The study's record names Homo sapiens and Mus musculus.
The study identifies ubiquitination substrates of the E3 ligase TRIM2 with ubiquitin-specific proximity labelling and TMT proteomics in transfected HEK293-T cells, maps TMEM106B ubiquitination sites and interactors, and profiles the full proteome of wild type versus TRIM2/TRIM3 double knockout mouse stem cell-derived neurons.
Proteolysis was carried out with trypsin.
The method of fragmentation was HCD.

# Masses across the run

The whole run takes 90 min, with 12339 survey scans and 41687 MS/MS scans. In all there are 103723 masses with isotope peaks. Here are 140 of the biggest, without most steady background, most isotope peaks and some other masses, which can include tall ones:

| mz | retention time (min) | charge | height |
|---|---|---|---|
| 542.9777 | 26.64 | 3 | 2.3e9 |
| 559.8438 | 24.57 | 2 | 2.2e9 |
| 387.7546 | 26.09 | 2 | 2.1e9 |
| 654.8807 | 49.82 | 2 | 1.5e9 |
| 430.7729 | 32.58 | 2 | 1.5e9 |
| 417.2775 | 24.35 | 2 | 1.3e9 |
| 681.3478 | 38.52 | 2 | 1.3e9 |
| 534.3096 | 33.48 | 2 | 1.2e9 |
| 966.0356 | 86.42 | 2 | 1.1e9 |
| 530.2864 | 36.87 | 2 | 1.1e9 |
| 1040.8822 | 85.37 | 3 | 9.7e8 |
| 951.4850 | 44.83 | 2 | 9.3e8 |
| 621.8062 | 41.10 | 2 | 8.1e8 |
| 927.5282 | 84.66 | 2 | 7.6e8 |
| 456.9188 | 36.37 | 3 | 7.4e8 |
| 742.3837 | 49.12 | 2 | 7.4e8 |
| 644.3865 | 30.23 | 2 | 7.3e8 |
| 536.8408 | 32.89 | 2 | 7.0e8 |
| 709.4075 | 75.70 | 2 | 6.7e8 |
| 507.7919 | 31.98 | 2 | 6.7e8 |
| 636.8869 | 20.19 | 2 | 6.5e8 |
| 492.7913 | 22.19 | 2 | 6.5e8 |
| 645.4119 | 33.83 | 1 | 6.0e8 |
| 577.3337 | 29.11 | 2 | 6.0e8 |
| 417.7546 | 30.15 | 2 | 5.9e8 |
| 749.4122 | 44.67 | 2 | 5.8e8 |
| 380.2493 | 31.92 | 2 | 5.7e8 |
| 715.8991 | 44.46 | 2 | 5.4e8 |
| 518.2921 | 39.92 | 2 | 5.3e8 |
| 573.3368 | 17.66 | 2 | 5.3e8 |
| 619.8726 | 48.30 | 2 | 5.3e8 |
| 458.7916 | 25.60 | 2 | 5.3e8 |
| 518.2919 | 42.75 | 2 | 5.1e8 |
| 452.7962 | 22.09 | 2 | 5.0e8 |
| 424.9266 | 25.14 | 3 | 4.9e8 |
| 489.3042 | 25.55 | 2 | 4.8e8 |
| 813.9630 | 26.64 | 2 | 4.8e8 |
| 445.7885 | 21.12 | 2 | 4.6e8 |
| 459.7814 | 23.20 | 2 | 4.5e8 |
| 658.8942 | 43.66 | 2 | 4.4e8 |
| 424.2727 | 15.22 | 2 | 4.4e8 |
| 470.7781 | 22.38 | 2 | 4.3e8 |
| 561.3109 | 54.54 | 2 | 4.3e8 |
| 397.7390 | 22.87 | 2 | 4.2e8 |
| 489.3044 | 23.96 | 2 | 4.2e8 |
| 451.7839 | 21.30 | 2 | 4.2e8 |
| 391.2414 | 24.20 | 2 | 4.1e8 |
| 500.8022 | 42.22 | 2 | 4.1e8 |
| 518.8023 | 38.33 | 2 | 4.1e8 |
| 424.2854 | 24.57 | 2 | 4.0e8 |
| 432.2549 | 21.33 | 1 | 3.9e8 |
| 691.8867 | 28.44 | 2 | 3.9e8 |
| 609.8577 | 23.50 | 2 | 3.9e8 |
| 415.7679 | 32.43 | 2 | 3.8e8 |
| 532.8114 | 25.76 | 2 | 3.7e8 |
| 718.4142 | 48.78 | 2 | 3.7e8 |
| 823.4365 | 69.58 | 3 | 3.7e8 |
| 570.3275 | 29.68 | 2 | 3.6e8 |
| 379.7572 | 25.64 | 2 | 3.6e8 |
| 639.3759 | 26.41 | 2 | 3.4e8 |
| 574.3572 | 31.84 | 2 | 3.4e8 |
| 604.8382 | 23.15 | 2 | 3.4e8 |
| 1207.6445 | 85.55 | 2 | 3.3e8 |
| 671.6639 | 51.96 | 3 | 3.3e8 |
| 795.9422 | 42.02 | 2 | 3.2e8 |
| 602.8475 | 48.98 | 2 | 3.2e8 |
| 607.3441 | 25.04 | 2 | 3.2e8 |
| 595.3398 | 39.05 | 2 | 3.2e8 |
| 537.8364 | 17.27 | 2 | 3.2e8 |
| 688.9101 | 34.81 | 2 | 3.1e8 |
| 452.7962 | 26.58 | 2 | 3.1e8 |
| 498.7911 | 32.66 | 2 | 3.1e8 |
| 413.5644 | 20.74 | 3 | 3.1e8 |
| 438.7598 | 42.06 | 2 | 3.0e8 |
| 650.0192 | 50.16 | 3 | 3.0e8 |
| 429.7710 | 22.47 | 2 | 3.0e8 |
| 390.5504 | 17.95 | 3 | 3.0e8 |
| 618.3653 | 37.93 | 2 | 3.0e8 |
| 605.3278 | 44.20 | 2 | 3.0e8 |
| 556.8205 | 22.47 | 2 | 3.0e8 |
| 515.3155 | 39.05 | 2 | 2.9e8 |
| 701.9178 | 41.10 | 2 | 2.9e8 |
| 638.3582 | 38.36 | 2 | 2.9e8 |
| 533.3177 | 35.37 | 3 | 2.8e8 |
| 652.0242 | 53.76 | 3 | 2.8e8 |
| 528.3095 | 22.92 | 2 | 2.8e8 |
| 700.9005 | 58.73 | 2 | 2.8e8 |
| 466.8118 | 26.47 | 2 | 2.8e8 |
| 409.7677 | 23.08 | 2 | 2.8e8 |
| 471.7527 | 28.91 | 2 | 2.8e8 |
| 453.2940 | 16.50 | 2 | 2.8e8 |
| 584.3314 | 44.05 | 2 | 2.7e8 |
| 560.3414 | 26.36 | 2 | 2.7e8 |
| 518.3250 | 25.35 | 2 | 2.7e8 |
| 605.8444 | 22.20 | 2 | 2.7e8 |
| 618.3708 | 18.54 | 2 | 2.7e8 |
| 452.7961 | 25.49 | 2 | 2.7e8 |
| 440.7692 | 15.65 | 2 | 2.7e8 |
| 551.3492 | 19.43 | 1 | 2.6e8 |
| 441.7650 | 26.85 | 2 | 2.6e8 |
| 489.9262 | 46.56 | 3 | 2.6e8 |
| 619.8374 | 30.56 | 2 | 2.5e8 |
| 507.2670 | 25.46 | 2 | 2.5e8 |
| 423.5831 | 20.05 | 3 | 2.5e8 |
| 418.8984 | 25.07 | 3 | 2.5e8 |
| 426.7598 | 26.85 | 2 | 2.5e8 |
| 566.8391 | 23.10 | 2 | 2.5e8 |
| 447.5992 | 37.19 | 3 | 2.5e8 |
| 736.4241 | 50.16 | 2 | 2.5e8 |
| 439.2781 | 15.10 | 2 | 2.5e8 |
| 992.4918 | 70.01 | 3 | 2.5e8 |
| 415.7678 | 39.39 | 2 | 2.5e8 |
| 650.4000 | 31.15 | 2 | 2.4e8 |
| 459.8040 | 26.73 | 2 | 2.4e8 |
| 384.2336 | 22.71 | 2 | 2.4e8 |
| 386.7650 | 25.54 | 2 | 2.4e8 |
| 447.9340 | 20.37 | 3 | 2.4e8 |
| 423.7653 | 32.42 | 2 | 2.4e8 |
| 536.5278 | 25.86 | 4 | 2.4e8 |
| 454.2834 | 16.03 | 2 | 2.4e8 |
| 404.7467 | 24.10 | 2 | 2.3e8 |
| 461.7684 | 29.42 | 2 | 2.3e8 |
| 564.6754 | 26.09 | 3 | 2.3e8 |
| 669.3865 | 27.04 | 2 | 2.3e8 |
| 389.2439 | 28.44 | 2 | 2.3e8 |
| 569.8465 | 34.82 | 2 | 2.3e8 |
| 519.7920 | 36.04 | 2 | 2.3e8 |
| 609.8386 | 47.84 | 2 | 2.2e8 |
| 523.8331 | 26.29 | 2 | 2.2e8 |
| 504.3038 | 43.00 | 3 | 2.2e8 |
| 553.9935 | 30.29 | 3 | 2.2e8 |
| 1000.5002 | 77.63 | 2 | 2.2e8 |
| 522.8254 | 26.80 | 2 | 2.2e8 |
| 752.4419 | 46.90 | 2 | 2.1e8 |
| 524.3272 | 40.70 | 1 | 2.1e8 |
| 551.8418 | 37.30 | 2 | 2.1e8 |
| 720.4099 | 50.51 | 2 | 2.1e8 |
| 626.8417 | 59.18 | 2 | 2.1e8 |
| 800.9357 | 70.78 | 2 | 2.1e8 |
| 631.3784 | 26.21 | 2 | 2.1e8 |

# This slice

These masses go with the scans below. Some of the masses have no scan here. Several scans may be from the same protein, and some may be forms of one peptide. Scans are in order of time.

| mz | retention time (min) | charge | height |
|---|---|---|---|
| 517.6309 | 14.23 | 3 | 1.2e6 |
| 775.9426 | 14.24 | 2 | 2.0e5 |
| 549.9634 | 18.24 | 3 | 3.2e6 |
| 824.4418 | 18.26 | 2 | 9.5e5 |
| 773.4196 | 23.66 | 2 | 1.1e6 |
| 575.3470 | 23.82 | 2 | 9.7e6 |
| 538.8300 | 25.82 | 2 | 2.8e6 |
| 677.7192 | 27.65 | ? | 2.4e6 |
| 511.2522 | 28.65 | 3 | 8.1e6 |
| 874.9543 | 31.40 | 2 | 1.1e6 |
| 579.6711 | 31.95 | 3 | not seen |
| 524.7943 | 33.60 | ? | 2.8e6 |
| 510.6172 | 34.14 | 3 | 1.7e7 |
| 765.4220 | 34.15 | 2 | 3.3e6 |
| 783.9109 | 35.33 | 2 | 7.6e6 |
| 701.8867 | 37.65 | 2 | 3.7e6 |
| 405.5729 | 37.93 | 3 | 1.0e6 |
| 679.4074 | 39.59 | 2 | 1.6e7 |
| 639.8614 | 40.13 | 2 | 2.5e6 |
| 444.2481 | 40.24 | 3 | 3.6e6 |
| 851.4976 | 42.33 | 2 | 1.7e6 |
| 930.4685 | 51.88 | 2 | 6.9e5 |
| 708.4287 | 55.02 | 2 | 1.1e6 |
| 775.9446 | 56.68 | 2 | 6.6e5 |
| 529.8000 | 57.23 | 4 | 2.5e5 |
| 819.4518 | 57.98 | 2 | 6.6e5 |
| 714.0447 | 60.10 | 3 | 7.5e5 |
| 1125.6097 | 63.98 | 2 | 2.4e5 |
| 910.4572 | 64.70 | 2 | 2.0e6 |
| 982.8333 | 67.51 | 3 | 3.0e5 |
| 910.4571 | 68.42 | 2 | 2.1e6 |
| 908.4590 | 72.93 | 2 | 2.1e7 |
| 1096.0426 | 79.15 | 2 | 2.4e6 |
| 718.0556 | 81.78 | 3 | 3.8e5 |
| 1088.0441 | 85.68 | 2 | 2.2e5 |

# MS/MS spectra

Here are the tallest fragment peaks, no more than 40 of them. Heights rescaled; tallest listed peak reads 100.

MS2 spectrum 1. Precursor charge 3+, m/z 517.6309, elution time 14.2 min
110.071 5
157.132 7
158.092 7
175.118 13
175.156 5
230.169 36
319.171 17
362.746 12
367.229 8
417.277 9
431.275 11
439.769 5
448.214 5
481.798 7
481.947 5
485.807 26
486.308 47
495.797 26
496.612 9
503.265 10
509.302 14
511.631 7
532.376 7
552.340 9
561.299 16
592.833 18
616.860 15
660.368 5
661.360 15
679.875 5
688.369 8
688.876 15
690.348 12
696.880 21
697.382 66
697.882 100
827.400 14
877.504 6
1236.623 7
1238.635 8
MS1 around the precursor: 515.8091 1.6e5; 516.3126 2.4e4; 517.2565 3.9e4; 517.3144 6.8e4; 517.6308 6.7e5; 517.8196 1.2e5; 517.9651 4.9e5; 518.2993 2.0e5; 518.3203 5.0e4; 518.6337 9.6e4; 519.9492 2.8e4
Proposed peptide: (tmt)-HK(tmt)HEIESGR, probability 0.99
Source protein: GTP-binding protein 1 (Gtpbp1, O08582)
Annotated peaks: 175.118 = y1 +R, 319.171 = y3 +SG, 448.214 = y4 +E, 561.299 = y5 +I, 827.400 = y7 +HE, 592.833 = y8^2 +K(tmt), 367.229 = b1 +(tmt)-H, 362.746 = b2^2 +K(tmt), 431.275 = b3^2 +H, 495.797 = b4^2 +E, 552.340 = b5^2 +I, 616.860 = b6^2 +E, 158.092 = y1-NH3, 679.875 = b8-H2O^2, 511.631 = parent-H2O^3, 110.071 = H immonium, 230.169 = intact tag

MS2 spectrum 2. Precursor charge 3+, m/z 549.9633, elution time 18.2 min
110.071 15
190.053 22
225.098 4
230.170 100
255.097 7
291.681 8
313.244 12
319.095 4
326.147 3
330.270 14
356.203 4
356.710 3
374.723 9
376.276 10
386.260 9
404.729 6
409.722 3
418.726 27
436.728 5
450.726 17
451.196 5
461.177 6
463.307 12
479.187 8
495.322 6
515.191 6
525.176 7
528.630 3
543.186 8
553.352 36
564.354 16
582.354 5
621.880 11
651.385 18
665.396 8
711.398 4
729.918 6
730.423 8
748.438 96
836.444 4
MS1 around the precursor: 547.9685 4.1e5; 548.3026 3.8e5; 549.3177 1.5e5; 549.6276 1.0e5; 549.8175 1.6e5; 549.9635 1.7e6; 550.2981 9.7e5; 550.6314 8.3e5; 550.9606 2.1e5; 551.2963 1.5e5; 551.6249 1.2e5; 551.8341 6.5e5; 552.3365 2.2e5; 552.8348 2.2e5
Proposed peptide: (ac)-M(ox)ESHK(tmt)PSTSK(tmt), probability 0.99
Source protein: Transmembrane protein 126A (Tmem126a, Q9D8Y1)
Annotated peaks: 376.276 = y1 +K(tmt), 463.307 = y2 +S, 564.354 = y3 +T, 651.385 = y4 +S, 748.438 = y5 +P, 374.723 = y5^2, 553.352 = y6^2 +K(tmt), 621.880 = y7^2 +H, 665.396 = y8^2 +S, 729.918 = y9^2 +E, 190.053 = b1 +(ac)-M(ox), 319.095 = b2 +E, 543.186 = b4 +SH, 450.726 = b5^2 +K(tmt), 730.423 = y5-H2O, 255.097 = b2-CH4SO, 479.187 = b4-CH4SO, 525.176 = b4-H2O, 836.444 = b5-CH4SO, 515.191 = a4, 528.630 = parent-CH4SO^3, 225.098 = internal SH, 495.322 = internal HK(tmt), 582.354 = internal SHK(tmt), 711.398 = internal ESHK(tmt), 110.071 = H immonium, 230.170 = intact tag

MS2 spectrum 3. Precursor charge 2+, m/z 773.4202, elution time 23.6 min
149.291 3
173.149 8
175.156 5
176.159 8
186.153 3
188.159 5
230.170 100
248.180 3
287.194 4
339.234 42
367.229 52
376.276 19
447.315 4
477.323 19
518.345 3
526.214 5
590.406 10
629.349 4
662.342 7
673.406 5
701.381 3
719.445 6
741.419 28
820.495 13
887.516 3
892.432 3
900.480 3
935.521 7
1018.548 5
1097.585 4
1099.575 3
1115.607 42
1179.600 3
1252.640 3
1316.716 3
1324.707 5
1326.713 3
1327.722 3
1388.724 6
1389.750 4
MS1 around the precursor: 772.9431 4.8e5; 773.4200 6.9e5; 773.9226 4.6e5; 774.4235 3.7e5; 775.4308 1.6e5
Proposed peptide: (tmt)-HPM(ox)DTEITK(tmt), probability 0.99
Source protein: AP-2 complex subunit alpha-2 (Ap2a2, P17427)
Annotated peaks: 376.276 = y1 +K(tmt), 477.323 = y2 +T, 590.406 = y3 +I, 719.445 = y4 +E, 820.495 = y5 +T, 935.521 = y6 +D, 1179.600 = y8 +PM(ox), 367.229 = b1 +(tmt)-H, 1115.607 = y8-CH4SO, 662.342 = b4-CH4SO, 892.432 = b6-CH4SO, 339.234 = a1, 741.419 = parent-CH4SO^2, 230.170 = intact tag

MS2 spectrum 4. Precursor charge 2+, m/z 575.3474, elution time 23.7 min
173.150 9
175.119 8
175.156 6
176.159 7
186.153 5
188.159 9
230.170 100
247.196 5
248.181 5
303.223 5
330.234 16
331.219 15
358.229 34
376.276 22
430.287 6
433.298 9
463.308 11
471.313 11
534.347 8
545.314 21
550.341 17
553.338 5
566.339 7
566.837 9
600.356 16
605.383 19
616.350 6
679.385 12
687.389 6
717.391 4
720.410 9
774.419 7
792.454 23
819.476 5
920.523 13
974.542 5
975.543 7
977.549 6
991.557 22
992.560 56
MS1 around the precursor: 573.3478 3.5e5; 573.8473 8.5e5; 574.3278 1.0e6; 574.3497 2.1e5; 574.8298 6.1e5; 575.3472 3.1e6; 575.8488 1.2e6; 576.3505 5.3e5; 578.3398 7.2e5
Proposed peptide: (tmt)-TVDATGK(tmt), probability 0.99
Source protein: U4/U6 small nuclear ribonucleoprotein Prp3 (Prpf3, Q922U1)
Annotated peaks: 376.276 = y1 +K(tmt), 433.298 = y2 +G, 534.347 = y3 +T, 605.383 = y4 +A, 720.410 = y5 +D, 819.476 = y6 +V, 331.219 = b1 +(tmt)-T, 430.287 = b2 +V, 545.314 = b3 +D, 616.350 = b4 +A, 774.419 = b6 +TG, 303.223 = a1, 566.339 = parent-H2O^2, 566.837 = parent-NH3^2, 230.170 = intact tag

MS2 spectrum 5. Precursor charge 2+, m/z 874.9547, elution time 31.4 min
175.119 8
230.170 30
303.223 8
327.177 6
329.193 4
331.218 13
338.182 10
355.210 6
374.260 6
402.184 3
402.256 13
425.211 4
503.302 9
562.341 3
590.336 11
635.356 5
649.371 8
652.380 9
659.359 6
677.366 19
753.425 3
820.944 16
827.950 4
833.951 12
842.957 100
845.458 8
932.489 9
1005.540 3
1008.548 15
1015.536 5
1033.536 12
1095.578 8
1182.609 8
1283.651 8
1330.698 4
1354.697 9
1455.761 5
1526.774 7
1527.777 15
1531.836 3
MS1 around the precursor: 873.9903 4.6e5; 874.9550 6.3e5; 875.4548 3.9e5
Proposed peptide: (tmt)-TATSSPASTPLSPM(ox)R, probability 0.99
Source protein: Ribosomal RNA processing protein 1 homolog B (Rrp1b, Q91YK2)
Annotated peaks: 175.119 = y1 +R, 331.218 = b1 +(tmt)-T, 402.256 = b2 +A, 503.302 = b3 +T, 590.336 = b4 +S, 677.366 = b5 +S, 845.458 = b7 +PA, 932.489 = b8 +S, 1033.536 = b9 +T, 1330.698 = b12 +PLS, 355.210 = y3-CH4SO, 402.184 = y3-NH3, 652.380 = y6-CH4SO, 753.425 = y7-CH4SO, 1008.548 = y10-CH4SO, 1095.578 = y11-CH4SO, 1182.609 = y12-CH4SO, 1283.651 = y13-CH4SO, 1354.697 = y14-CH4SO, 659.359 = b5-H2O, 303.223 = a1, 374.260 = a2, 562.341 = a4, 649.371 = a5, 1005.540 = a9, 842.957 = parent-CH4SO^2, 230.170 = intact tag

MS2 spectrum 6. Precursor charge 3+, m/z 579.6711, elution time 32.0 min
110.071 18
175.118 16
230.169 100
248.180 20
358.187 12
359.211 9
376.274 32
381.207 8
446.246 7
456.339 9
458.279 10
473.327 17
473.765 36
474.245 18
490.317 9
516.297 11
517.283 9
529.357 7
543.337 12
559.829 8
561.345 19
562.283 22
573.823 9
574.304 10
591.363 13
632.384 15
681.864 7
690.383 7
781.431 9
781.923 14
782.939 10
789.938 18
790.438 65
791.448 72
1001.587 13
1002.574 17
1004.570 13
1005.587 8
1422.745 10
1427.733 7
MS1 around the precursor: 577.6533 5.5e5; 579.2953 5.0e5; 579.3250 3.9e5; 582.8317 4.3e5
Proposed peptide: (tmt)-EDK(tmt)DSLTNK(tmt), probability 0.99
Source protein: Cyclin-D-binding Myb-like transcription factor 1 (Dmtf1, Q8CE22)
Annotated peaks: 376.274 = y1 +K(tmt), 490.317 = y2 +N, 591.363 = y3 +T, 632.384 = y7^2, 359.211 = b1 +(tmt)-E, 473.765 = b4^2 +DK(tmt)D, 517.283 = b5^2 +S, 573.823 = b6^2 +L, 446.246 = a2, 230.169 = intact tag

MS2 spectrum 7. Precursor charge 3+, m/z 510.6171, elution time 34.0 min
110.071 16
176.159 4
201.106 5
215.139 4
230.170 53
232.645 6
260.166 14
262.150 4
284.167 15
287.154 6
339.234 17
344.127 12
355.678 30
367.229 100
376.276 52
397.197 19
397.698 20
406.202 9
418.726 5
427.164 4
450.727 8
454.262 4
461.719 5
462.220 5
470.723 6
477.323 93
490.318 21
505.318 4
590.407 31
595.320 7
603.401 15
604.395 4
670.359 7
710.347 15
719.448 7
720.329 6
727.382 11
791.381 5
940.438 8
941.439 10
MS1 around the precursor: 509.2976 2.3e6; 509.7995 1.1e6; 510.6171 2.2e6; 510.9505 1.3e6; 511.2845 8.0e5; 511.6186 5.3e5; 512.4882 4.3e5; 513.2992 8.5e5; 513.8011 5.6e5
Compared with scan 3, this peptide measures about 16.00 Da lighter. Shared peaks include that scan's b1, y1, y2, y3 and y4.
Proposed peptide: (tmt)-HPMDTEITK(tmt), probability 0.99
Source protein: AP-2 complex subunit alpha-2 (Ap2a2, P17427)
Annotated peaks: 376.276 = y1 +K(tmt), 477.323 = y2 +T, 590.407 = y3 +I, 719.448 = y4 +E, 367.229 = b1 +(tmt)-H, 232.645 = b2^2 +P, 595.320 = b3 +M, 710.347 = b4 +D, 355.678 = b4^2, 406.202 = b5^2 +T, 940.438 = b6 +E, 470.723 = b6^2, 397.197 = b5-H2O^2, 461.719 = b6-H2O^2, 339.234 = a1, 215.139 = internal IT, 344.127 = internal PMD, 110.071 = H immonium, 230.170 = intact tag, 397.698 = b5-H2O^2 isotope, 462.220 = b6-H2O^2 isotope

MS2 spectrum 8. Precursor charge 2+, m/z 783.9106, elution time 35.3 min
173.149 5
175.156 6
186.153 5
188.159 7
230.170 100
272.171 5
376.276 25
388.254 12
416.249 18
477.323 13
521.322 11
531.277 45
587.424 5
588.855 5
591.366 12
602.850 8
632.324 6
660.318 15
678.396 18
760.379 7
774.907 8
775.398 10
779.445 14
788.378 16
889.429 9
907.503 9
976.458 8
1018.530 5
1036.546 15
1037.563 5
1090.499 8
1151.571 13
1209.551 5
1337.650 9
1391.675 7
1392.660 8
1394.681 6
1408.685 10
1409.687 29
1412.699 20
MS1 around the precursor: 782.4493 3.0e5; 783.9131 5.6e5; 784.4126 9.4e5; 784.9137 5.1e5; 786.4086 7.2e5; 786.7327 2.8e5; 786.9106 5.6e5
Proposed peptide: (tmt)-WDEQTSNTK(tmt), probability 0.99
Source protein: U4/U6 small nuclear ribonucleoprotein Prp3 (Prpf3, Q922U1)
Annotated peaks: 376.276 = y1 +K(tmt), 477.323 = y2 +T, 591.366 = y3 +N, 678.396 = y4 +S, 779.445 = y5 +T, 907.503 = y6 +Q, 1036.546 = y7 +E, 1151.571 = y8 +D, 416.249 = b1 +(tmt)-W, 531.277 = b2 +D, 660.318 = b3 +E, 788.378 = b4 +Q, 889.429 = b5 +T, 976.458 = b6 +S, 1090.499 = b7 +N, 1018.530 = y7-H2O, 388.254 = a1, 632.324 = a3, 760.379 = a4, 774.907 = parent-H2O^2, 775.398 = parent-NH3^2, 230.170 = intact tag

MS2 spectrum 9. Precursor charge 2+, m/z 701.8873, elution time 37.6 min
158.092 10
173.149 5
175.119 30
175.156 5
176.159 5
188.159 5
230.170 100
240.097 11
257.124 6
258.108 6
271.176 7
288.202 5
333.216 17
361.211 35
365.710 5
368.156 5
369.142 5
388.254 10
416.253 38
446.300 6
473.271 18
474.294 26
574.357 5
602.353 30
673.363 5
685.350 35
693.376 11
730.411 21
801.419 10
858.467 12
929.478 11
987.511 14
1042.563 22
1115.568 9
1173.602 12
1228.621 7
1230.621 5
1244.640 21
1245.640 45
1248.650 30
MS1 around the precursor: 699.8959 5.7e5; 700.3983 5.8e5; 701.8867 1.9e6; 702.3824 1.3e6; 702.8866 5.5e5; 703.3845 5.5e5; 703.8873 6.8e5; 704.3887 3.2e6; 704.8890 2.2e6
Proposed peptide: (tmt)-MLQQQEQLR, probability 0.99
Source protein: Pericentriolar material 1 protein (Pcm1, Q9R0L6)
Annotated peaks: 175.119 = y1 +R, 288.202 = y2 +L, 673.363 = y5 +QEQ, 801.419 = y6 +Q, 929.478 = y7 +Q, 1042.563 = y8 +L, 361.211 = b1 +(tmt)-M, 474.294 = b2 +L, 602.353 = b3 +Q, 730.411 = b4 +Q, 858.467 = b5 +Q, 987.511 = b6 +E, 1115.568 = b7 +Q, 158.092 = y1-NH3, 271.176 = y2-NH3, 333.216 = a1, 446.300 = a2, 574.357 = a3, 693.376 = parent-NH3^2, 240.097 = internal QE-H2O, 257.124 = internal QQ, 258.108 = internal QE, 230.170 = intact tag

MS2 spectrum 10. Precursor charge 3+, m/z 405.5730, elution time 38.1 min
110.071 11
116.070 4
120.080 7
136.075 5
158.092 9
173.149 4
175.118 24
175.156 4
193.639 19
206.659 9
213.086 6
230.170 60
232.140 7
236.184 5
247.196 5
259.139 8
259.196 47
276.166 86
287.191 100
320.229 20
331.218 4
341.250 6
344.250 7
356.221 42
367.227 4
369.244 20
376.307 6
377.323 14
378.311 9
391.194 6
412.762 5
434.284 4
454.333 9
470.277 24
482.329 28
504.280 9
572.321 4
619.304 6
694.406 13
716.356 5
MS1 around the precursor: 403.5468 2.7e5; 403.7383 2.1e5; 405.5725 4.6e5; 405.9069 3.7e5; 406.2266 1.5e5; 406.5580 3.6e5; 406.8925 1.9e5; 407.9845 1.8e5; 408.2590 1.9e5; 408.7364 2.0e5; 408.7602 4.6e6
Proposed peptide: (tmt)-RLPDLDTR, probability 0.99
Source protein: Polypeptide N-acetylgalactosaminyltransferase 4 (Galnt4, O08832)
Annotated peaks: 175.118 = y1 +R, 276.166 = y2 +T, 391.194 = y3 +D, 504.280 = y4 +L, 619.304 = y5 +D, 716.356 = y6 +P, 193.639 = b1^2 +(tmt)-R, 356.221 = b4^2 +LPD, 412.762 = b5^2 +L, 470.277 = b6^2 +D, 158.092 = y1-NH3, 259.139 = y2-NH3, 482.329 = b2-NH3, 694.406 = b4-NH3, 213.086 = internal PD, 230.170 = intact tag

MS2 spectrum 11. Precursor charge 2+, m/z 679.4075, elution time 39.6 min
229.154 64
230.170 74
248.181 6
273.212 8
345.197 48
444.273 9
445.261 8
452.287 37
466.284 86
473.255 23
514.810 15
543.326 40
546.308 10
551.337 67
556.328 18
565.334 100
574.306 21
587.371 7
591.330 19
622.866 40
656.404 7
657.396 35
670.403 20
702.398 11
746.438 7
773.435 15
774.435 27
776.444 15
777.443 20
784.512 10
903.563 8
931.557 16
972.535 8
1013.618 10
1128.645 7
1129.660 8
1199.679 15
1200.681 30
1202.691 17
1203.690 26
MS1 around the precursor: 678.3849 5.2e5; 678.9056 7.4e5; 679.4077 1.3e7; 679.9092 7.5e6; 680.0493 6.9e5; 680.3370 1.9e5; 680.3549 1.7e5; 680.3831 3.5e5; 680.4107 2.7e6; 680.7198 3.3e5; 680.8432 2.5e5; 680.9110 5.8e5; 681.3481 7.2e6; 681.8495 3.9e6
Proposed peptide: (tmt)-DQTK(tmt)PTPL, probability 0.95
Source protein: U4/U6 small nuclear ribonucleoprotein Prp3 (Prpf3, Q922U1)
Annotated peaks: 229.154 = y2 +PL, 784.512 = y5 +K(tmt)PT, 1013.618 = y7 +QT, 345.197 = b1 +(tmt)-D, 473.255 = b2 +Q, 574.306 = b3 +T, 931.557 = b4 +K(tmt), 466.284 = b4^2, 514.810 = b5^2 +P, 1129.660 = b6 +T, 565.334 = b6^2, 556.328 = b6-H2O^2, 445.261 = a2, 546.308 = a3, 903.563 = a4, 670.403 = parent-H2O^2, 587.371 = internal QTK(tmt), 230.170 = intact tag

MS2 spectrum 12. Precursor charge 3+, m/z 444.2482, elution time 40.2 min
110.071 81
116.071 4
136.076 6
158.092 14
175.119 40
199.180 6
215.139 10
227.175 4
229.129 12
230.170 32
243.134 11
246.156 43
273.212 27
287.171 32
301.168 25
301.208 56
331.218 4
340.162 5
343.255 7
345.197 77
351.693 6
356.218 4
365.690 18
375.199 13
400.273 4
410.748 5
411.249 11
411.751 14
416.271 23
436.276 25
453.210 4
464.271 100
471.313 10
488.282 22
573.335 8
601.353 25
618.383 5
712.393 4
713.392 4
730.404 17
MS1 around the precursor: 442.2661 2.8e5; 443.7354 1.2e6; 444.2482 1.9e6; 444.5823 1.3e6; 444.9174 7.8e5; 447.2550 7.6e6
Proposed peptide: (tmt)-AYHELLEAR, probability 0.99
Source protein: Calcineurin-binding protein cabin-1 (Cabin1, G3X8Q1)
Annotated peaks: 175.119 = y1 +R, 246.156 = y2 +A, 375.199 = y3 +E, 488.282 = y4 +L, 730.404 = y6 +EL, 301.208 = b1 +(tmt)-A, 464.271 = b2 +Y, 301.168 = b3^2 +H, 365.690 = b4^2 +E, 158.092 = y1-NH3, 229.129 = y2-NH3, 712.393 = y6-H2O, 273.212 = a1, 436.276 = a2, 573.335 = a3, 199.180 = internal LL-CO, 215.139 = internal EL-CO, 227.175 = internal LL, 243.134 = internal EL, 356.218 = internal ELL, 110.071 = H immonium, 136.076 = Y immonium, 230.170 = intact tag

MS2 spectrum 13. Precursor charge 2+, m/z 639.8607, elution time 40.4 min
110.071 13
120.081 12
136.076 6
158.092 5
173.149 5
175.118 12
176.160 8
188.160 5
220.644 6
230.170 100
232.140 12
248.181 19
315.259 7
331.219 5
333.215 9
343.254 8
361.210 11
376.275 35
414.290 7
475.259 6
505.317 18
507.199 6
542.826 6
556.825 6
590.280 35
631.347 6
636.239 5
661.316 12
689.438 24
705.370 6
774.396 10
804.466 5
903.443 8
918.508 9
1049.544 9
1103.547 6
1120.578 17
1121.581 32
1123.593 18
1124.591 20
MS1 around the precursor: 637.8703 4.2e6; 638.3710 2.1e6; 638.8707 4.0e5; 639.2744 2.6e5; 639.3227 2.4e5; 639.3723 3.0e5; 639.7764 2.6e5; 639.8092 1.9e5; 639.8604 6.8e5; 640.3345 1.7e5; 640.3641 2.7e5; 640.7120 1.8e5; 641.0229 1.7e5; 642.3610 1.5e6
Proposed peptide: (tmt)-MNDAIEK(tmt), probability 0.99
Source protein: U4/U6 small nuclear ribonucleoprotein Prp3 (Prpf3, Q922U1)
Annotated peaks: 376.275 = y1 +K(tmt), 505.317 = y2 +E, 689.438 = y4 +AI, 804.466 = y5 +D, 918.508 = y6 +N, 361.210 = b1 +(tmt)-M, 590.280 = b3 +ND, 661.316 = b4 +A, 774.396 = b5 +I, 903.443 = b6 +E, 333.215 = a1, 631.347 = parent-NH3^2, 230.170 = intact tag

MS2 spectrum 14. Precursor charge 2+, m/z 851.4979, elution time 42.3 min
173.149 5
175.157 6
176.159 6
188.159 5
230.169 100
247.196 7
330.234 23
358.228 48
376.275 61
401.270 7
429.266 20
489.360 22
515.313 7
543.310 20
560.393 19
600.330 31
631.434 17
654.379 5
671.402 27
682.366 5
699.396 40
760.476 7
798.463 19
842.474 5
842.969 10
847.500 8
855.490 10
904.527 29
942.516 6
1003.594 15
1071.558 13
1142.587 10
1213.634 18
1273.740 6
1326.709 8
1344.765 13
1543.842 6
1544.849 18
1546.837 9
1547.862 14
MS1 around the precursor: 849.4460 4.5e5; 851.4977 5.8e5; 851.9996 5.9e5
Proposed peptide: (tmt)-QANGVVGSEAAIK(tmt), probability 0.99
Source protein: Translocation protein SEC63 homolog (Sec63, Q8VHE0)
Annotated peaks: 376.275 = y1 +K(tmt), 489.360 = y2 +I, 560.393 = y3 +A, 631.434 = y4 +A, 760.476 = y5 +E, 847.500 = y6 +S, 904.527 = y7 +G, 1003.594 = y8 +V, 1273.740 = y11 +NGV, 1344.765 = y12 +A, 358.228 = b1 +(tmt)-Q, 429.266 = b2 +A, 543.310 = b3 +N, 600.330 = b4 +G, 699.396 = b5 +V, 798.463 = b6 +V, 855.490 = b7 +G, 942.516 = b8 +S, 1071.558 = b9 +E, 1142.587 = b10 +A, 1213.634 = b11 +A, 1326.709 = b12 +I, 682.366 = b5-NH3, 330.234 = a1, 401.270 = a2, 515.313 = a3, 671.402 = a5, 230.169 = intact tag

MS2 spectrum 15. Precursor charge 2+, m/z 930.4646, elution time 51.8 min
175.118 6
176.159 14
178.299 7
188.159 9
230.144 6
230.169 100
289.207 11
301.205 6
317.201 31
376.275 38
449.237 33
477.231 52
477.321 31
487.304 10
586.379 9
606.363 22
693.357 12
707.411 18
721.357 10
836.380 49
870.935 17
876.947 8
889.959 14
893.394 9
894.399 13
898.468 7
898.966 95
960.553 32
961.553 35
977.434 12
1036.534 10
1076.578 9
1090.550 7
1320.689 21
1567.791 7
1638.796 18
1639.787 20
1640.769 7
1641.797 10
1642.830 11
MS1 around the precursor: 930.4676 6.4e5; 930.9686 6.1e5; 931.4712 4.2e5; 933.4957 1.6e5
Proposed peptide: (tmt)-SC(cam)PFDGM(ox)ITETK(tmt), probability 0.99
Source protein: T-complex protein 1 subunit theta (Cct8, P42932)
Annotated peaks: 376.275 = y1 +K(tmt), 477.321 = y2 +T, 606.363 = y3 +E, 707.411 = y4 +T, 317.201 = b1 +(tmt)-S, 477.231 = b2 +C(cam), 721.357 = b4 +PF, 836.380 = b5 +D, 893.394 = b6 +G, 960.553 = y7-CH4SO, 289.207 = a1, 449.237 = a2, 693.357 = a4, 898.468 = parent-CH4SO^2, 230.169 = intact tag, 961.553 = y7-CH4SO isotope

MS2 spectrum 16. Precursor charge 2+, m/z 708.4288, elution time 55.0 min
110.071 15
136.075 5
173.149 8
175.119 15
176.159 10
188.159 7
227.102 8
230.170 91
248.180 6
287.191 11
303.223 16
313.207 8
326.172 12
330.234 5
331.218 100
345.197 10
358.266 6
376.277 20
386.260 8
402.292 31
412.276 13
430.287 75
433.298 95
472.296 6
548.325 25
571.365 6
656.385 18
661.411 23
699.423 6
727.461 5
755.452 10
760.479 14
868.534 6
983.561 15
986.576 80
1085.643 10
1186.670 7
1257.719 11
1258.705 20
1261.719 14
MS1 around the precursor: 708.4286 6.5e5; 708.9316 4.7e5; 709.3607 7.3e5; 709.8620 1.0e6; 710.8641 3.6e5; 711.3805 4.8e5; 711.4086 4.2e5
Proposed peptide: (tmt)-TVPEVIDGK(tmt), probability 0.99
Source protein: Contactin-3 (Cntn3, Q07409)
Annotated peaks: 376.277 = y1 +K(tmt), 433.298 = y2 +G, 548.325 = y3 +D, 661.411 = y4 +I, 760.479 = y5 +V, 986.576 = y7 +PE, 1085.643 = y8 +V, 331.218 = b1 +(tmt)-T, 430.287 = b2 +V, 656.385 = b4 +PE, 755.452 = b5 +V, 868.534 = b6 +I, 983.561 = b7 +D, 358.266 = y1-H2O, 412.276 = b2-H2O, 303.223 = a1, 402.292 = a2, 727.461 = a5, 699.423 = parent-H2O^2, 227.102 = internal PE, 326.172 = internal VPE, 230.170 = intact tag

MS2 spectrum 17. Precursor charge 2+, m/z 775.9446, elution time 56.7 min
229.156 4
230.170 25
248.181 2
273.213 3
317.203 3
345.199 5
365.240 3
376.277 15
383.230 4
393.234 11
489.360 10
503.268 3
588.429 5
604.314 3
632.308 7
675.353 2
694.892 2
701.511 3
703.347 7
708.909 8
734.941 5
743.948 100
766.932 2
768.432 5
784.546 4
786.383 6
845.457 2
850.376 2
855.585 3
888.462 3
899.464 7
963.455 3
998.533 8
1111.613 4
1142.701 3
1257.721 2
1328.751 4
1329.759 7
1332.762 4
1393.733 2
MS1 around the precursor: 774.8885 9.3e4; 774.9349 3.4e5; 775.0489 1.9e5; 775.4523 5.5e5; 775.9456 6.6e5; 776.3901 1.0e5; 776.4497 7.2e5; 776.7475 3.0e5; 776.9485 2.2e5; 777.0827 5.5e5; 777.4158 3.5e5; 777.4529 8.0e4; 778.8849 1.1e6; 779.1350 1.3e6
Proposed peptide: (tmt)-DGTEAM(ox)LVLK(tmt), probability 0.99
Source protein: GPI-anchor transamidase component PIGU (Pigu, Q8K358)
Annotated peaks: 376.277 = y1 +K(tmt), 489.360 = y2 +L, 588.429 = y3 +V, 701.511 = y4 +L, 345.199 = b1 +(tmt)-D, 503.268 = b3 +GT, 632.308 = b4 +E, 703.347 = b5 +A, 850.376 = b6 +M(ox), 963.455 = b7 +L, 784.546 = y5-CH4SO, 855.585 = y6-CH4SO, 1142.701 = y9-CH4SO, 786.383 = b6-CH4SO, 899.464 = b7-CH4SO, 998.533 = b8-CH4SO, 317.203 = a1, 604.314 = a4, 675.353 = a5, 743.948 = parent-CH4SO^2, 766.932 = parent-H2O^2, 230.170 = intact tag

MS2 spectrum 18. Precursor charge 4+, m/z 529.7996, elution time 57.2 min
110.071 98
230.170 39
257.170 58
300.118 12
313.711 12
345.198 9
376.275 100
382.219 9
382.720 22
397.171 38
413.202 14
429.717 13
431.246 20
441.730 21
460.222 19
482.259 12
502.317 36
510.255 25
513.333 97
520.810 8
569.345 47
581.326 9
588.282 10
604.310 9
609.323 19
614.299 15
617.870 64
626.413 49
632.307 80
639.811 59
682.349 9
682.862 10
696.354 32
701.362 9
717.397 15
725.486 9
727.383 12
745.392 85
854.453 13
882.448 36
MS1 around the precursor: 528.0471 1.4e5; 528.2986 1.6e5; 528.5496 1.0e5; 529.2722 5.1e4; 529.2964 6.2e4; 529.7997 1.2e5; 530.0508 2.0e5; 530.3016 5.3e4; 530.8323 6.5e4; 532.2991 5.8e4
Proposed peptide: (tmt)-DDATIHPPSDLVLHK(tmt), probability 0.99
Source protein: Protein unc-13 homolog B (Unc13b, Q9Z1N9)
Annotated peaks: 376.275 = y1 +K(tmt), 513.333 = y2 +H, 257.170 = y2^2, 626.413 = y3 +L, 313.711 = y3^2, 725.486 = y4 +V, 569.345 = y8^2, 617.870 = y9^2 +P, 345.198 = b1 +(tmt)-D, 460.222 = b2 +D, 632.307 = b4 +AT, 745.392 = b5 +I, 882.448 = b6 +H, 441.730 = b6^2, 639.811 = b10^2, 696.354 = b11^2 +L, 614.299 = b4-H2O, 727.383 = b5-H2O, 604.310 = a4, 717.397 = a5, 854.453 = a6, 300.118 = internal PSD, 397.171 = internal PPSD, 413.202 = internal PSDL, 510.255 = internal PPSDL, 609.323 = internal PPSDLV, 110.071 = H immonium, 230.170 = intact tag

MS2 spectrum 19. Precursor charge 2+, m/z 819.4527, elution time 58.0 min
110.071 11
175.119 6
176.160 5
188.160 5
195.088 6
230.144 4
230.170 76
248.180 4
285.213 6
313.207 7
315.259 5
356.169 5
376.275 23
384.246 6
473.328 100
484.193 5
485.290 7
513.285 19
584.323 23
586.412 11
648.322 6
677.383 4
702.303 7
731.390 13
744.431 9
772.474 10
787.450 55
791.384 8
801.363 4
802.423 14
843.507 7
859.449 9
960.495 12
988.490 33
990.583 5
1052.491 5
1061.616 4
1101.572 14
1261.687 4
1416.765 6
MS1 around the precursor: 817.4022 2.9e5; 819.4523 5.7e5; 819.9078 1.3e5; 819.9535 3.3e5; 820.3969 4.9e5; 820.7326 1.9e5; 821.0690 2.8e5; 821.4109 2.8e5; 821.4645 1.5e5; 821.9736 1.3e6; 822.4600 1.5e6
Proposed peptide: (tmt)-M(ox)AEAFAGEIPK(tmt), probability 0.99
Source protein: AP-2 complex subunit alpha-2 (Ap2a2, P17427)
Annotated peaks: 376.275 = y1 +K(tmt), 473.328 = y2 +P, 586.412 = y3 +I, 772.474 = y5 +GE, 843.507 = y6 +A, 990.583 = y7 +F, 1061.616 = y8 +A, 1261.687 = y10 +AE, 648.322 = b4, 1052.491 = b8, 384.246 = b2-CH4SO, 513.285 = b3-CH4SO, 584.323 = b4-CH4SO, 731.390 = b5-CH4SO, 802.423 = b6-CH4SO, 859.449 = b7-CH4SO, 988.490 = b8-CH4SO, 1101.572 = b9-CH4SO, 787.450 = parent-CH4SO^2, 230.170 = intact tag

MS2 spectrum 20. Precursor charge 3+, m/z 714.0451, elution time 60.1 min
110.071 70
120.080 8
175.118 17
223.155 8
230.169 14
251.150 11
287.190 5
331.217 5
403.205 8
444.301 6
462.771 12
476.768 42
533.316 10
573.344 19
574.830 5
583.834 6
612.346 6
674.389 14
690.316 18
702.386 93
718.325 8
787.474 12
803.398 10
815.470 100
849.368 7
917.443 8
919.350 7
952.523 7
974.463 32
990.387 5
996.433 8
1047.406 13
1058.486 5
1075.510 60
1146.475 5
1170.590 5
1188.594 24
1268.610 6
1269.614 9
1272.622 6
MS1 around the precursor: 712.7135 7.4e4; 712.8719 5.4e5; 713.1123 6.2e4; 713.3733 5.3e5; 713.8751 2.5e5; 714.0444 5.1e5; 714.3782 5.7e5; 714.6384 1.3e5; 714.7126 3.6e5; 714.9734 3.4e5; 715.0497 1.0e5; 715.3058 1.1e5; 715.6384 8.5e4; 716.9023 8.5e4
Proposed peptide: (tmt)-TLEELHLTGNLSAENNR, probability 0.99
Source protein: Volume-regulated anion channel subunit LRRC8A (Lrrc8a, Q80WG5)
Annotated peaks: 175.118 = y1 +R, 403.205 = y3 +NN, 690.316 = y6 +SAE, 803.398 = y7 +L, 917.443 = y8 +N, 974.463 = y9 +G, 1075.510 = y10 +T, 1188.594 = y11 +L, 331.217 = b1 +(tmt)-T, 444.301 = b2 +L, 573.344 = b3 +E, 702.386 = b4 +E, 815.470 = b5 +L, 952.523 = b6 +H, 476.768 = b6^2, 583.834 = b8^2 +LT, 612.346 = b9^2 +G, 1058.486 = y10-NH3, 1170.590 = y11-H2O, 574.830 = b8-H2O^2, 674.389 = a4, 787.474 = a5, 223.155 = internal LH-CO, 251.150 = internal LH, 110.071 = H immonium, 230.169 = intact tag

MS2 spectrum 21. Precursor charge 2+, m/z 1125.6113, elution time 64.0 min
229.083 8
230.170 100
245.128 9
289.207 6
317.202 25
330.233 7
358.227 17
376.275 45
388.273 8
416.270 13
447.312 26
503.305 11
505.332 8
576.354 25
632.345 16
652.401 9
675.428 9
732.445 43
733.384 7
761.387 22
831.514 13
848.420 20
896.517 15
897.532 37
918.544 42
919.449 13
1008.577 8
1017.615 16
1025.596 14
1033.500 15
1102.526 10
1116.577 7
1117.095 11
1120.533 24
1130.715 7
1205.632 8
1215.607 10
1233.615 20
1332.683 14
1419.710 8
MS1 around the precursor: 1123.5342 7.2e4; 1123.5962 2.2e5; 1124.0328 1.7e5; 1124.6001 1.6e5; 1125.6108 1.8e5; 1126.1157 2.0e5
Proposed peptide: (tmt)-SVSEESANSLVSVGVEAK(tmt), probability 0.99
Source protein: Histone-lysine N-methyltransferase 2C (Kmt2c, Q8BRH4)
Annotated peaks: 376.275 = y1 +K(tmt), 447.312 = y2 +A, 576.354 = y3 +E, 675.428 = y4 +V, 732.445 = y5 +G, 831.514 = y6 +V, 918.544 = y7 +S, 1017.615 = y8 +V, 317.202 = b1 +(tmt)-S, 416.270 = b2 +V, 503.305 = b3 +S, 632.345 = b4 +E, 761.387 = b5 +E, 848.420 = b6 +S, 919.449 = b7 +A, 1033.500 = b8 +N, 1120.533 = b9 +S, 1233.615 = b10 +L, 1332.683 = b11 +V, 1419.710 = b12 +S, 1102.526 = b9-H2O, 1215.607 = b10-H2O, 289.207 = a1, 388.273 = a2, 1117.095 = parent-NH3^2, 230.170 = intact tag

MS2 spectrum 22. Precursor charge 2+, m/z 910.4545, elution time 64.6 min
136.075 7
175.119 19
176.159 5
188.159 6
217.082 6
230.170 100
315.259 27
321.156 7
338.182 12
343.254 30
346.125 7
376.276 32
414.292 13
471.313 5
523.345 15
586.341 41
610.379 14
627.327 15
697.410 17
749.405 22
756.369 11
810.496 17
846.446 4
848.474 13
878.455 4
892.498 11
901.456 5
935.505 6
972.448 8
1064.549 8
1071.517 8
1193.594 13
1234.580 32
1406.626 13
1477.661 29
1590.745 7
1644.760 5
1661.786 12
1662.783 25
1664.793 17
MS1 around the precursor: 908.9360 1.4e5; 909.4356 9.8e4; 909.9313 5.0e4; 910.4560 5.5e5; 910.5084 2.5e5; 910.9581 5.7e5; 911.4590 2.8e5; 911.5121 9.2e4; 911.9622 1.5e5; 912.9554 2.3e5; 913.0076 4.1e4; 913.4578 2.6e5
Proposed peptide: (tmt)-IAGDYVSEEVW(kyn)YR, probability 0.90
Source protein: AP-2 complex subunit alpha-2 (Ap2a2, P17427) (or a close relative)
Annotated peaks: 175.119 = y1 +R, 338.182 = y2 +Y, 627.327 = y4 +VW(kyn), 756.369 = y5 +E, 972.448 = y7 +SE, 1071.517 = y8 +V, 1234.580 = y9 +Y, 1406.626 = y11 +GD, 1477.661 = y12 +A, 343.254 = b1 +(tmt)-I, 414.292 = b2 +A, 471.313 = b3 +G, 586.341 = b4 +D, 749.405 = b5 +Y, 848.474 = b6 +V, 935.505 = b7 +S, 1064.549 = b8 +E, 1193.594 = b9 +E, 321.156 = y2-NH3, 315.259 = a1, 901.456 = parent-H2O^2, 217.082 = internal SE, 346.125 = internal SEE, 136.075 = Y immonium, 230.170 = intact tag

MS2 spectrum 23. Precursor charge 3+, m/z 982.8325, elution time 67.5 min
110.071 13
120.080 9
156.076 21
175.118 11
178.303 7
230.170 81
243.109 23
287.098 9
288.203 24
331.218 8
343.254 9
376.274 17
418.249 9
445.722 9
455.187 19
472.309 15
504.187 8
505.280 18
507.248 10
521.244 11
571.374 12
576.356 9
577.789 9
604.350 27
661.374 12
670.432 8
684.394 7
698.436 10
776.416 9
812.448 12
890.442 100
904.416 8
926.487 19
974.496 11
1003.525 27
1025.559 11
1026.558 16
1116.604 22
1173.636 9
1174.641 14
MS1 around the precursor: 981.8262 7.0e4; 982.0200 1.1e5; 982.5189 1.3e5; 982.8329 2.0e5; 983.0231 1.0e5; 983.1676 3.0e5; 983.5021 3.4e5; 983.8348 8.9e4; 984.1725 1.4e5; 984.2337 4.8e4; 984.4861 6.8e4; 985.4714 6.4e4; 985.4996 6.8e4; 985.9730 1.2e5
Proposed peptide: (tmt)-TSSVGNDILGFDSEGNVVNK(tmt)PDSH, probability 0.99
Source protein: GTP-binding protein 1 (Gtpbp1, O08582)
Annotated peaks: 156.076 = y1 +H, 243.109 = y2 +S, 455.187 = y4 +PD, 812.448 = y5 +K(tmt), 926.487 = y6 +N, 1025.559 = y7 +V, 331.218 = b1 +(tmt)-T, 418.249 = b2 +S, 505.280 = b3 +S, 604.350 = b4 +V, 661.374 = b5 +G, 890.442 = b7 +ND, 1003.525 = b8 +I, 1116.604 = b9 +L, 1173.636 = b10 +G, 576.356 = a4, 287.098 = internal GND, 472.309 = internal NK(tmt), 571.374 = internal VNK(tmt), 110.071 = H immonium, 120.080 = F immonium, 230.170 = intact tag

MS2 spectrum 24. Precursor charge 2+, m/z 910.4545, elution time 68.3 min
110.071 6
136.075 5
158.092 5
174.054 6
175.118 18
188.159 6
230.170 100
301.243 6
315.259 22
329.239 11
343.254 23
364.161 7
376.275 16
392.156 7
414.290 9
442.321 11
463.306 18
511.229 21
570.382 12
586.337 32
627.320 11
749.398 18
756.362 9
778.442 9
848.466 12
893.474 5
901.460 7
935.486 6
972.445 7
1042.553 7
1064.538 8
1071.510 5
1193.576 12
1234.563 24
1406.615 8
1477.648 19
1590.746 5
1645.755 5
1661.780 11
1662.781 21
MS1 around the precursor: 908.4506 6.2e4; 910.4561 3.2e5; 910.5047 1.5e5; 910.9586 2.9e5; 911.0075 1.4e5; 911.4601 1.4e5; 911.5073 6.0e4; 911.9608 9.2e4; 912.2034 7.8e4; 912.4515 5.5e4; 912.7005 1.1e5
Same precursor as scan 22, but 4 min later. Shared peaks include scan 22's y1, y4, y5, y7, y8, y9, y11 and y12.
Proposed peptide: (tmt)-IAGDYVSEEVW(kyn)YR, probability 0.85; else something unlisted, probability 0.15
Source protein: AP-2 complex subunit alpha-2 (Ap2a2, P17427) (or a close relative)
Annotated peaks: 175.118 = y1 +R, 627.320 = y4 +VW(kyn)Y, 756.362 = y5 +E, 972.445 = y7 +SE, 1071.510 = y8 +V, 1234.563 = y9 +Y, 1406.615 = y11 +GD, 1477.648 = y12 +A, 343.254 = b1 +(tmt)-I, 414.290 = b2 +A, 586.337 = b4 +GD, 749.398 = b5 +Y, 848.466 = b6 +V, 935.486 = b7 +S, 1064.538 = b8 +E, 1193.576 = b9 +E, 158.092 = y1-NH3, 511.229 = y3-NH3, 315.259 = a1, 136.075 = Y immonium, 230.170 = intact tag

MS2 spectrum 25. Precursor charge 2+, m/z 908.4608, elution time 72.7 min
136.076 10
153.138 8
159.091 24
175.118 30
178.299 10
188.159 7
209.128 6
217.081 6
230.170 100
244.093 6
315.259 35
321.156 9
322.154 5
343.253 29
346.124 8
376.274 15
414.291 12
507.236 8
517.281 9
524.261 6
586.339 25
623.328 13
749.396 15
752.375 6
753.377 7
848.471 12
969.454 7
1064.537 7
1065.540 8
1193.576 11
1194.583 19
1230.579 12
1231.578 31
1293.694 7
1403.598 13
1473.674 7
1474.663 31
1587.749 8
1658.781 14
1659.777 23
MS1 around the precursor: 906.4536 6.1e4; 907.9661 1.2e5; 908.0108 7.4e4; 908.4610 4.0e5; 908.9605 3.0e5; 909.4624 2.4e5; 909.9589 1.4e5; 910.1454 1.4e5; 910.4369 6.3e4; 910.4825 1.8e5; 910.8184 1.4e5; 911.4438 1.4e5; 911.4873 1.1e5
Relative to scan 22, this peptide measures about 3.99 Da lighter. Recurring here: scan 22's b1, b2, b4, b5, b6, b8, b9 and y1. Shifted by that mass: scan 22's y4 to 623.328, y5 to 752.375, y9 to 1230.579, y12 to 1473.674.
Proposed peptide: (tmt)-IAGDYVSEEVWYR, probability 0.99
Source protein: AP-2 complex subunit alpha-2 (Ap2a2, P17427) (or a close relative)
Annotated peaks: 175.118 = y1 +R, 524.261 = y3 +WY, 623.328 = y4 +V, 752.375 = y5 +E, 1230.579 = y9, 1473.674 = y12 +AGD, 343.253 = b1 +(tmt)-I, 414.291 = b2 +A, 586.339 = b4 +GD, 749.396 = b5 +Y, 848.471 = b6 +V, 1064.537 = b8 +SE, 1193.576 = b9 +E, 321.156 = y2-NH3, 507.236 = y3-NH3, 315.259 = a1, 217.081 = internal SE, 244.093 = internal AGD, 346.124 = internal SEE, 136.076 = Y immonium, 159.091 = W immonium, 230.170 = intact tag, 1065.540 = b8 isotope

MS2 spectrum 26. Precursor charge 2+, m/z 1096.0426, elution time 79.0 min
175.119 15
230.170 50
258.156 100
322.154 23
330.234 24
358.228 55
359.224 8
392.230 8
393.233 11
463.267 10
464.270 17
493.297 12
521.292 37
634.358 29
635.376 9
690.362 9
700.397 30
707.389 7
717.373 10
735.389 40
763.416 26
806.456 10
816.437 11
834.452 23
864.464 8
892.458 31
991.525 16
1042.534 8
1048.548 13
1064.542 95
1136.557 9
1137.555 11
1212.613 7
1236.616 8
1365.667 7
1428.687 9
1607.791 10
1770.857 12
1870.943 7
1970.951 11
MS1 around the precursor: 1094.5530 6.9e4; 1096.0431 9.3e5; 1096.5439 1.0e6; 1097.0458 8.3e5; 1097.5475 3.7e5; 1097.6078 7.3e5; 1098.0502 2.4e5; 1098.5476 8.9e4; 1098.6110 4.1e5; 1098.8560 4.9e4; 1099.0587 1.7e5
Proposed peptide: (tmt)-QYLEEVGYTDTILDM(ox)R, probability 0.99
Source protein: Striatin-4 (Strn4, P58404)
Annotated peaks: 175.119 = y1 +R, 322.154 = y2 +M(ox), 358.228 = b1 +(tmt)-Q, 521.292 = b2 +Y, 763.416 = b4 +LE, 892.458 = b5 +E, 991.525 = b6 +V, 1048.548 = b7 +G, 258.156 = y2-CH4SO, 700.397 = y6-CH4SO, 1136.557 = y10-CH4SO, 330.234 = a1, 493.297 = a2, 864.464 = a5, 230.170 = intact tag, 1137.555 = y10-CH4SO isotope

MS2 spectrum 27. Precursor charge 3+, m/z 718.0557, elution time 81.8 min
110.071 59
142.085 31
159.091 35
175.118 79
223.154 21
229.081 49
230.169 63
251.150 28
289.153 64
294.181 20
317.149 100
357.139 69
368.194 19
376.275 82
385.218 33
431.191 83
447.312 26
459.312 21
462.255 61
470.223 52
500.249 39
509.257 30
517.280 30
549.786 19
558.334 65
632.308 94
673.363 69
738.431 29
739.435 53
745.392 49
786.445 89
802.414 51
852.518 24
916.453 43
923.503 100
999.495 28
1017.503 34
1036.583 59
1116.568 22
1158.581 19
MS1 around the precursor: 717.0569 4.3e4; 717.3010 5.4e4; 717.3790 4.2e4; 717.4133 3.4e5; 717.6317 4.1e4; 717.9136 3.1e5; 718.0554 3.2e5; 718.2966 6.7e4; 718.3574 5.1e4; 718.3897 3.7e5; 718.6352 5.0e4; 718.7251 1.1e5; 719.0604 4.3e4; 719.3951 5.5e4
Proposed peptide: (tmt)-ATDDLGNTVIHLDQALAR, probability 0.99
Source protein: Pericentriolar material 1 protein (Pcm1, Q9R0L6)
Annotated peaks: 175.118 = y1 +R, 558.334 = y5, 673.363 = y6 +D, 786.445 = y7 +L, 923.503 = y8 +H, 462.255 = y8^2, 1036.583 = y9 +I, 517.280 = b3 +(tmt)-ATD, 632.308 = b4 +D, 745.392 = b5 +L, 802.414 = b6 +G, 916.453 = b7 +N, 1017.503 = b8 +T, 1116.568 = b9 +V, 999.495 = b8-H2O, 223.154 = internal IH-CO, 251.150 = internal IH, 110.071 = H immonium, 230.169 = intact tag

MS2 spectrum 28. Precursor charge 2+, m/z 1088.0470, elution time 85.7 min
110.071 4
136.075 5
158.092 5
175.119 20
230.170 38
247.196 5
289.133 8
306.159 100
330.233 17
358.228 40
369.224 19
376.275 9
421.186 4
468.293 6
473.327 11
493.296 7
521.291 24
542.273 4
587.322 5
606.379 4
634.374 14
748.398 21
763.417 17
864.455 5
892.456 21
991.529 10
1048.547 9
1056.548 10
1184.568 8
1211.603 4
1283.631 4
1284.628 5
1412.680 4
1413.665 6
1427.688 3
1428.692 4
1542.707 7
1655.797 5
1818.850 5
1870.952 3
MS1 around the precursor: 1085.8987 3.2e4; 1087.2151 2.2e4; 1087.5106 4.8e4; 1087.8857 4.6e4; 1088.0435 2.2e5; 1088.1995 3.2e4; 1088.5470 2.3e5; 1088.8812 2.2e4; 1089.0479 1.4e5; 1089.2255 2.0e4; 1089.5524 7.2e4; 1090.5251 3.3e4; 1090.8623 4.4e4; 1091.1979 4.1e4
Relative to scan 26, the neutral mass is about 15.99 Da lighter. Shared peaks include scan 26's b1, b2, b4, b5, b6, b7 and y1. Shifted by that mass: that scan's y2 to 306.159.
Proposed peptide: (tmt)-QYLEEVGYTDTILDMR, probability 0.99
Source protein: Striatin-4 (Strn4, P58404)
Annotated peaks: 175.119 = y1 +R, 306.159 = y2 +M, 421.186 = y3 +D, 748.398 = y6 +TIL, 1184.568 = y10, 1283.631 = y11 +V, 1412.680 = y12 +E, 358.228 = b1 +(tmt)-Q, 521.291 = b2 +Y, 634.374 = b3 +L, 763.417 = b4 +E, 892.456 = b5 +E, 991.529 = b6 +V, 1048.547 = b7 +G, 1211.603 = b8 +Y, 1427.688 = b10 +TD, 158.092 = y1-NH3, 289.133 = y2-NH3, 330.233 = a1, 493.296 = a2, 606.379 = a3, 136.075 = Y immonium, 230.170 = intact tag, 1284.628 = y11 isotope, 1428.692 = b10 isotope

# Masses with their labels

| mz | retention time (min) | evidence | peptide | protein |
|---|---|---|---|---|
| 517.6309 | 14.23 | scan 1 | (tmt)-HK(tmt)HEIESGR | Gtpbp1 |
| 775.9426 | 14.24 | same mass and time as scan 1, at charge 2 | (tmt)-HK(tmt)HEIESGR | Gtpbp1 |
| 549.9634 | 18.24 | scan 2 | (ac)-M(ox)ESHK(tmt)PSTSK(tmt) | Tmem126a |
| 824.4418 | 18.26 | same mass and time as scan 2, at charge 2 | (ac)-M(ox)ESHK(tmt)PSTSK(tmt) | Tmem126a |
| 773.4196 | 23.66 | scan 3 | (tmt)-HPM(ox)DTEITK(tmt) | Ap2a2 |
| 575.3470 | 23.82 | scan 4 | (tmt)-TVDATGK(tmt) | Prpf3 |
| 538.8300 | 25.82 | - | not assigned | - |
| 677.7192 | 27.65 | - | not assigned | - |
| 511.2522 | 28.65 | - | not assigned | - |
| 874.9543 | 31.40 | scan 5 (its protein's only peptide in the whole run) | (tmt)-TATSSPASTPLSPM(ox)R | Rrp1b (rests on one peptide) |
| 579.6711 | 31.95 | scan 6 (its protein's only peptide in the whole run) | (tmt)-EDK(tmt)DSLTNK(tmt) | Dmtf1 (rests on one peptide) |
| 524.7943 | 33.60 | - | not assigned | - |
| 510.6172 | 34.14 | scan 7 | (tmt)-HPMDTEITK(tmt) | Ap2a2 |
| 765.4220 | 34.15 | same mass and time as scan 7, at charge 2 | (tmt)-HPMDTEITK(tmt) | Ap2a2 |
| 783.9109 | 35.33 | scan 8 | (tmt)-WDEQTSNTK(tmt) | Prpf3 |
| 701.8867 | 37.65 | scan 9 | (tmt)-MLQQQEQLR | Pcm1 |
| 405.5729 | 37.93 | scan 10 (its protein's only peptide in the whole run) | (tmt)-RLPDLDTR | Galnt4 (rests on one peptide) |
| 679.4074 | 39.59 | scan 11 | (tmt)-DQTK(tmt)PTPL | Prpf3 |
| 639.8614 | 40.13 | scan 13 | (tmt)-MNDAIEK(tmt) | Prpf3 |
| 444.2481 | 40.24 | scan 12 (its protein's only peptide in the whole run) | (tmt)-AYHELLEAR | Cabin1 (rests on one peptide) |
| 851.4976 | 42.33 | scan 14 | (tmt)-QANGVVGSEAAIK(tmt) | Sec63 |
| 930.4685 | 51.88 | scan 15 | (tmt)-SC(cam)PFDGM(ox)ITETK(tmt) | Cct8 |
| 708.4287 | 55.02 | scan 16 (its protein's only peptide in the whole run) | (tmt)-TVPEVIDGK(tmt) | Cntn3 (rests on one peptide) |
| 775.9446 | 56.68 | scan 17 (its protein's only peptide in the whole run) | (tmt)-DGTEAM(ox)LVLK(tmt) | Pigu (rests on one peptide) |
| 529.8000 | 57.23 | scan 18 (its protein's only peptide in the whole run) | (tmt)-DDATIHPPSDLVLHK(tmt) | Unc13b (rests on one peptide) |
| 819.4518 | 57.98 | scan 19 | (tmt)-M(ox)AEAFAGEIPK(tmt) | Ap2a2 |
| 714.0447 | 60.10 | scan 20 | (tmt)-TLEELHLTGNLSAENNR | Lrrc8a |
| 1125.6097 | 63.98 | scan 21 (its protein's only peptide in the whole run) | (tmt)-SVSEESANSLVSVGVEAK(tmt) | Kmt2c (rests on one peptide) |
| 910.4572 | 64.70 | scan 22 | (tmt)-IAGDYVSEEVW(kyn)YR | Ap2a2 (or a close relative) |
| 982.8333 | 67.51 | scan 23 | (tmt)-TSSVGNDILGFDSEGNVVNK(tmt)PDSH | Gtpbp1 |
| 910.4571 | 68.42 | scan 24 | (tmt)-IAGDYVSEEVW(kyn)YR | Ap2a2 (or a close relative) |
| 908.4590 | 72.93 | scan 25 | (tmt)-IAGDYVSEEVWYR | Ap2a2 (or a close relative) |
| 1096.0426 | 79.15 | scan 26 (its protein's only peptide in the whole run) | (tmt)-QYLEEVGYTDTILDM(ox)R | Strn4 (rests on one peptide) |
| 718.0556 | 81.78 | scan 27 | (tmt)-ATDDLGNTVIHLDQALAR | Pcm1 |
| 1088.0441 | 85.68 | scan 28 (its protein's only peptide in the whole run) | (tmt)-QYLEEVGYTDTILDMR | Strn4 (rests on one peptide) |

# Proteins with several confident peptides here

- Scans 1 and 23: 2 peptides of GTP-binding protein 1 (Gtpbp1, O08582). These scans cover residues 199-231 of its 668 residues.
- Scans 3, 7, 19, 22, 24 and 25: 3 peptides of AP-2 complex subunit alpha-2 (Ap2a2, P17427). These scans cover residues 143-153, 451-463 and 858-866 of its 938 residues. 1 of the peptides could also come from a close relative.
- Scans 4, 8, 11 and 13: 4 peptides of U4/U6 small nuclear ribonucleoprotein Prp3 (Prpf3, Q922U1). These scans cover residues 196-202, 249-256, 264-270 and 604-612 of its 683 residues.
- Scans 9 and 27: 2 peptides of Pericentriolar material 1 protein (Pcm1, Q9R0L6). These scans cover residues 286-294 and 1504-1521 of its 2025 residues.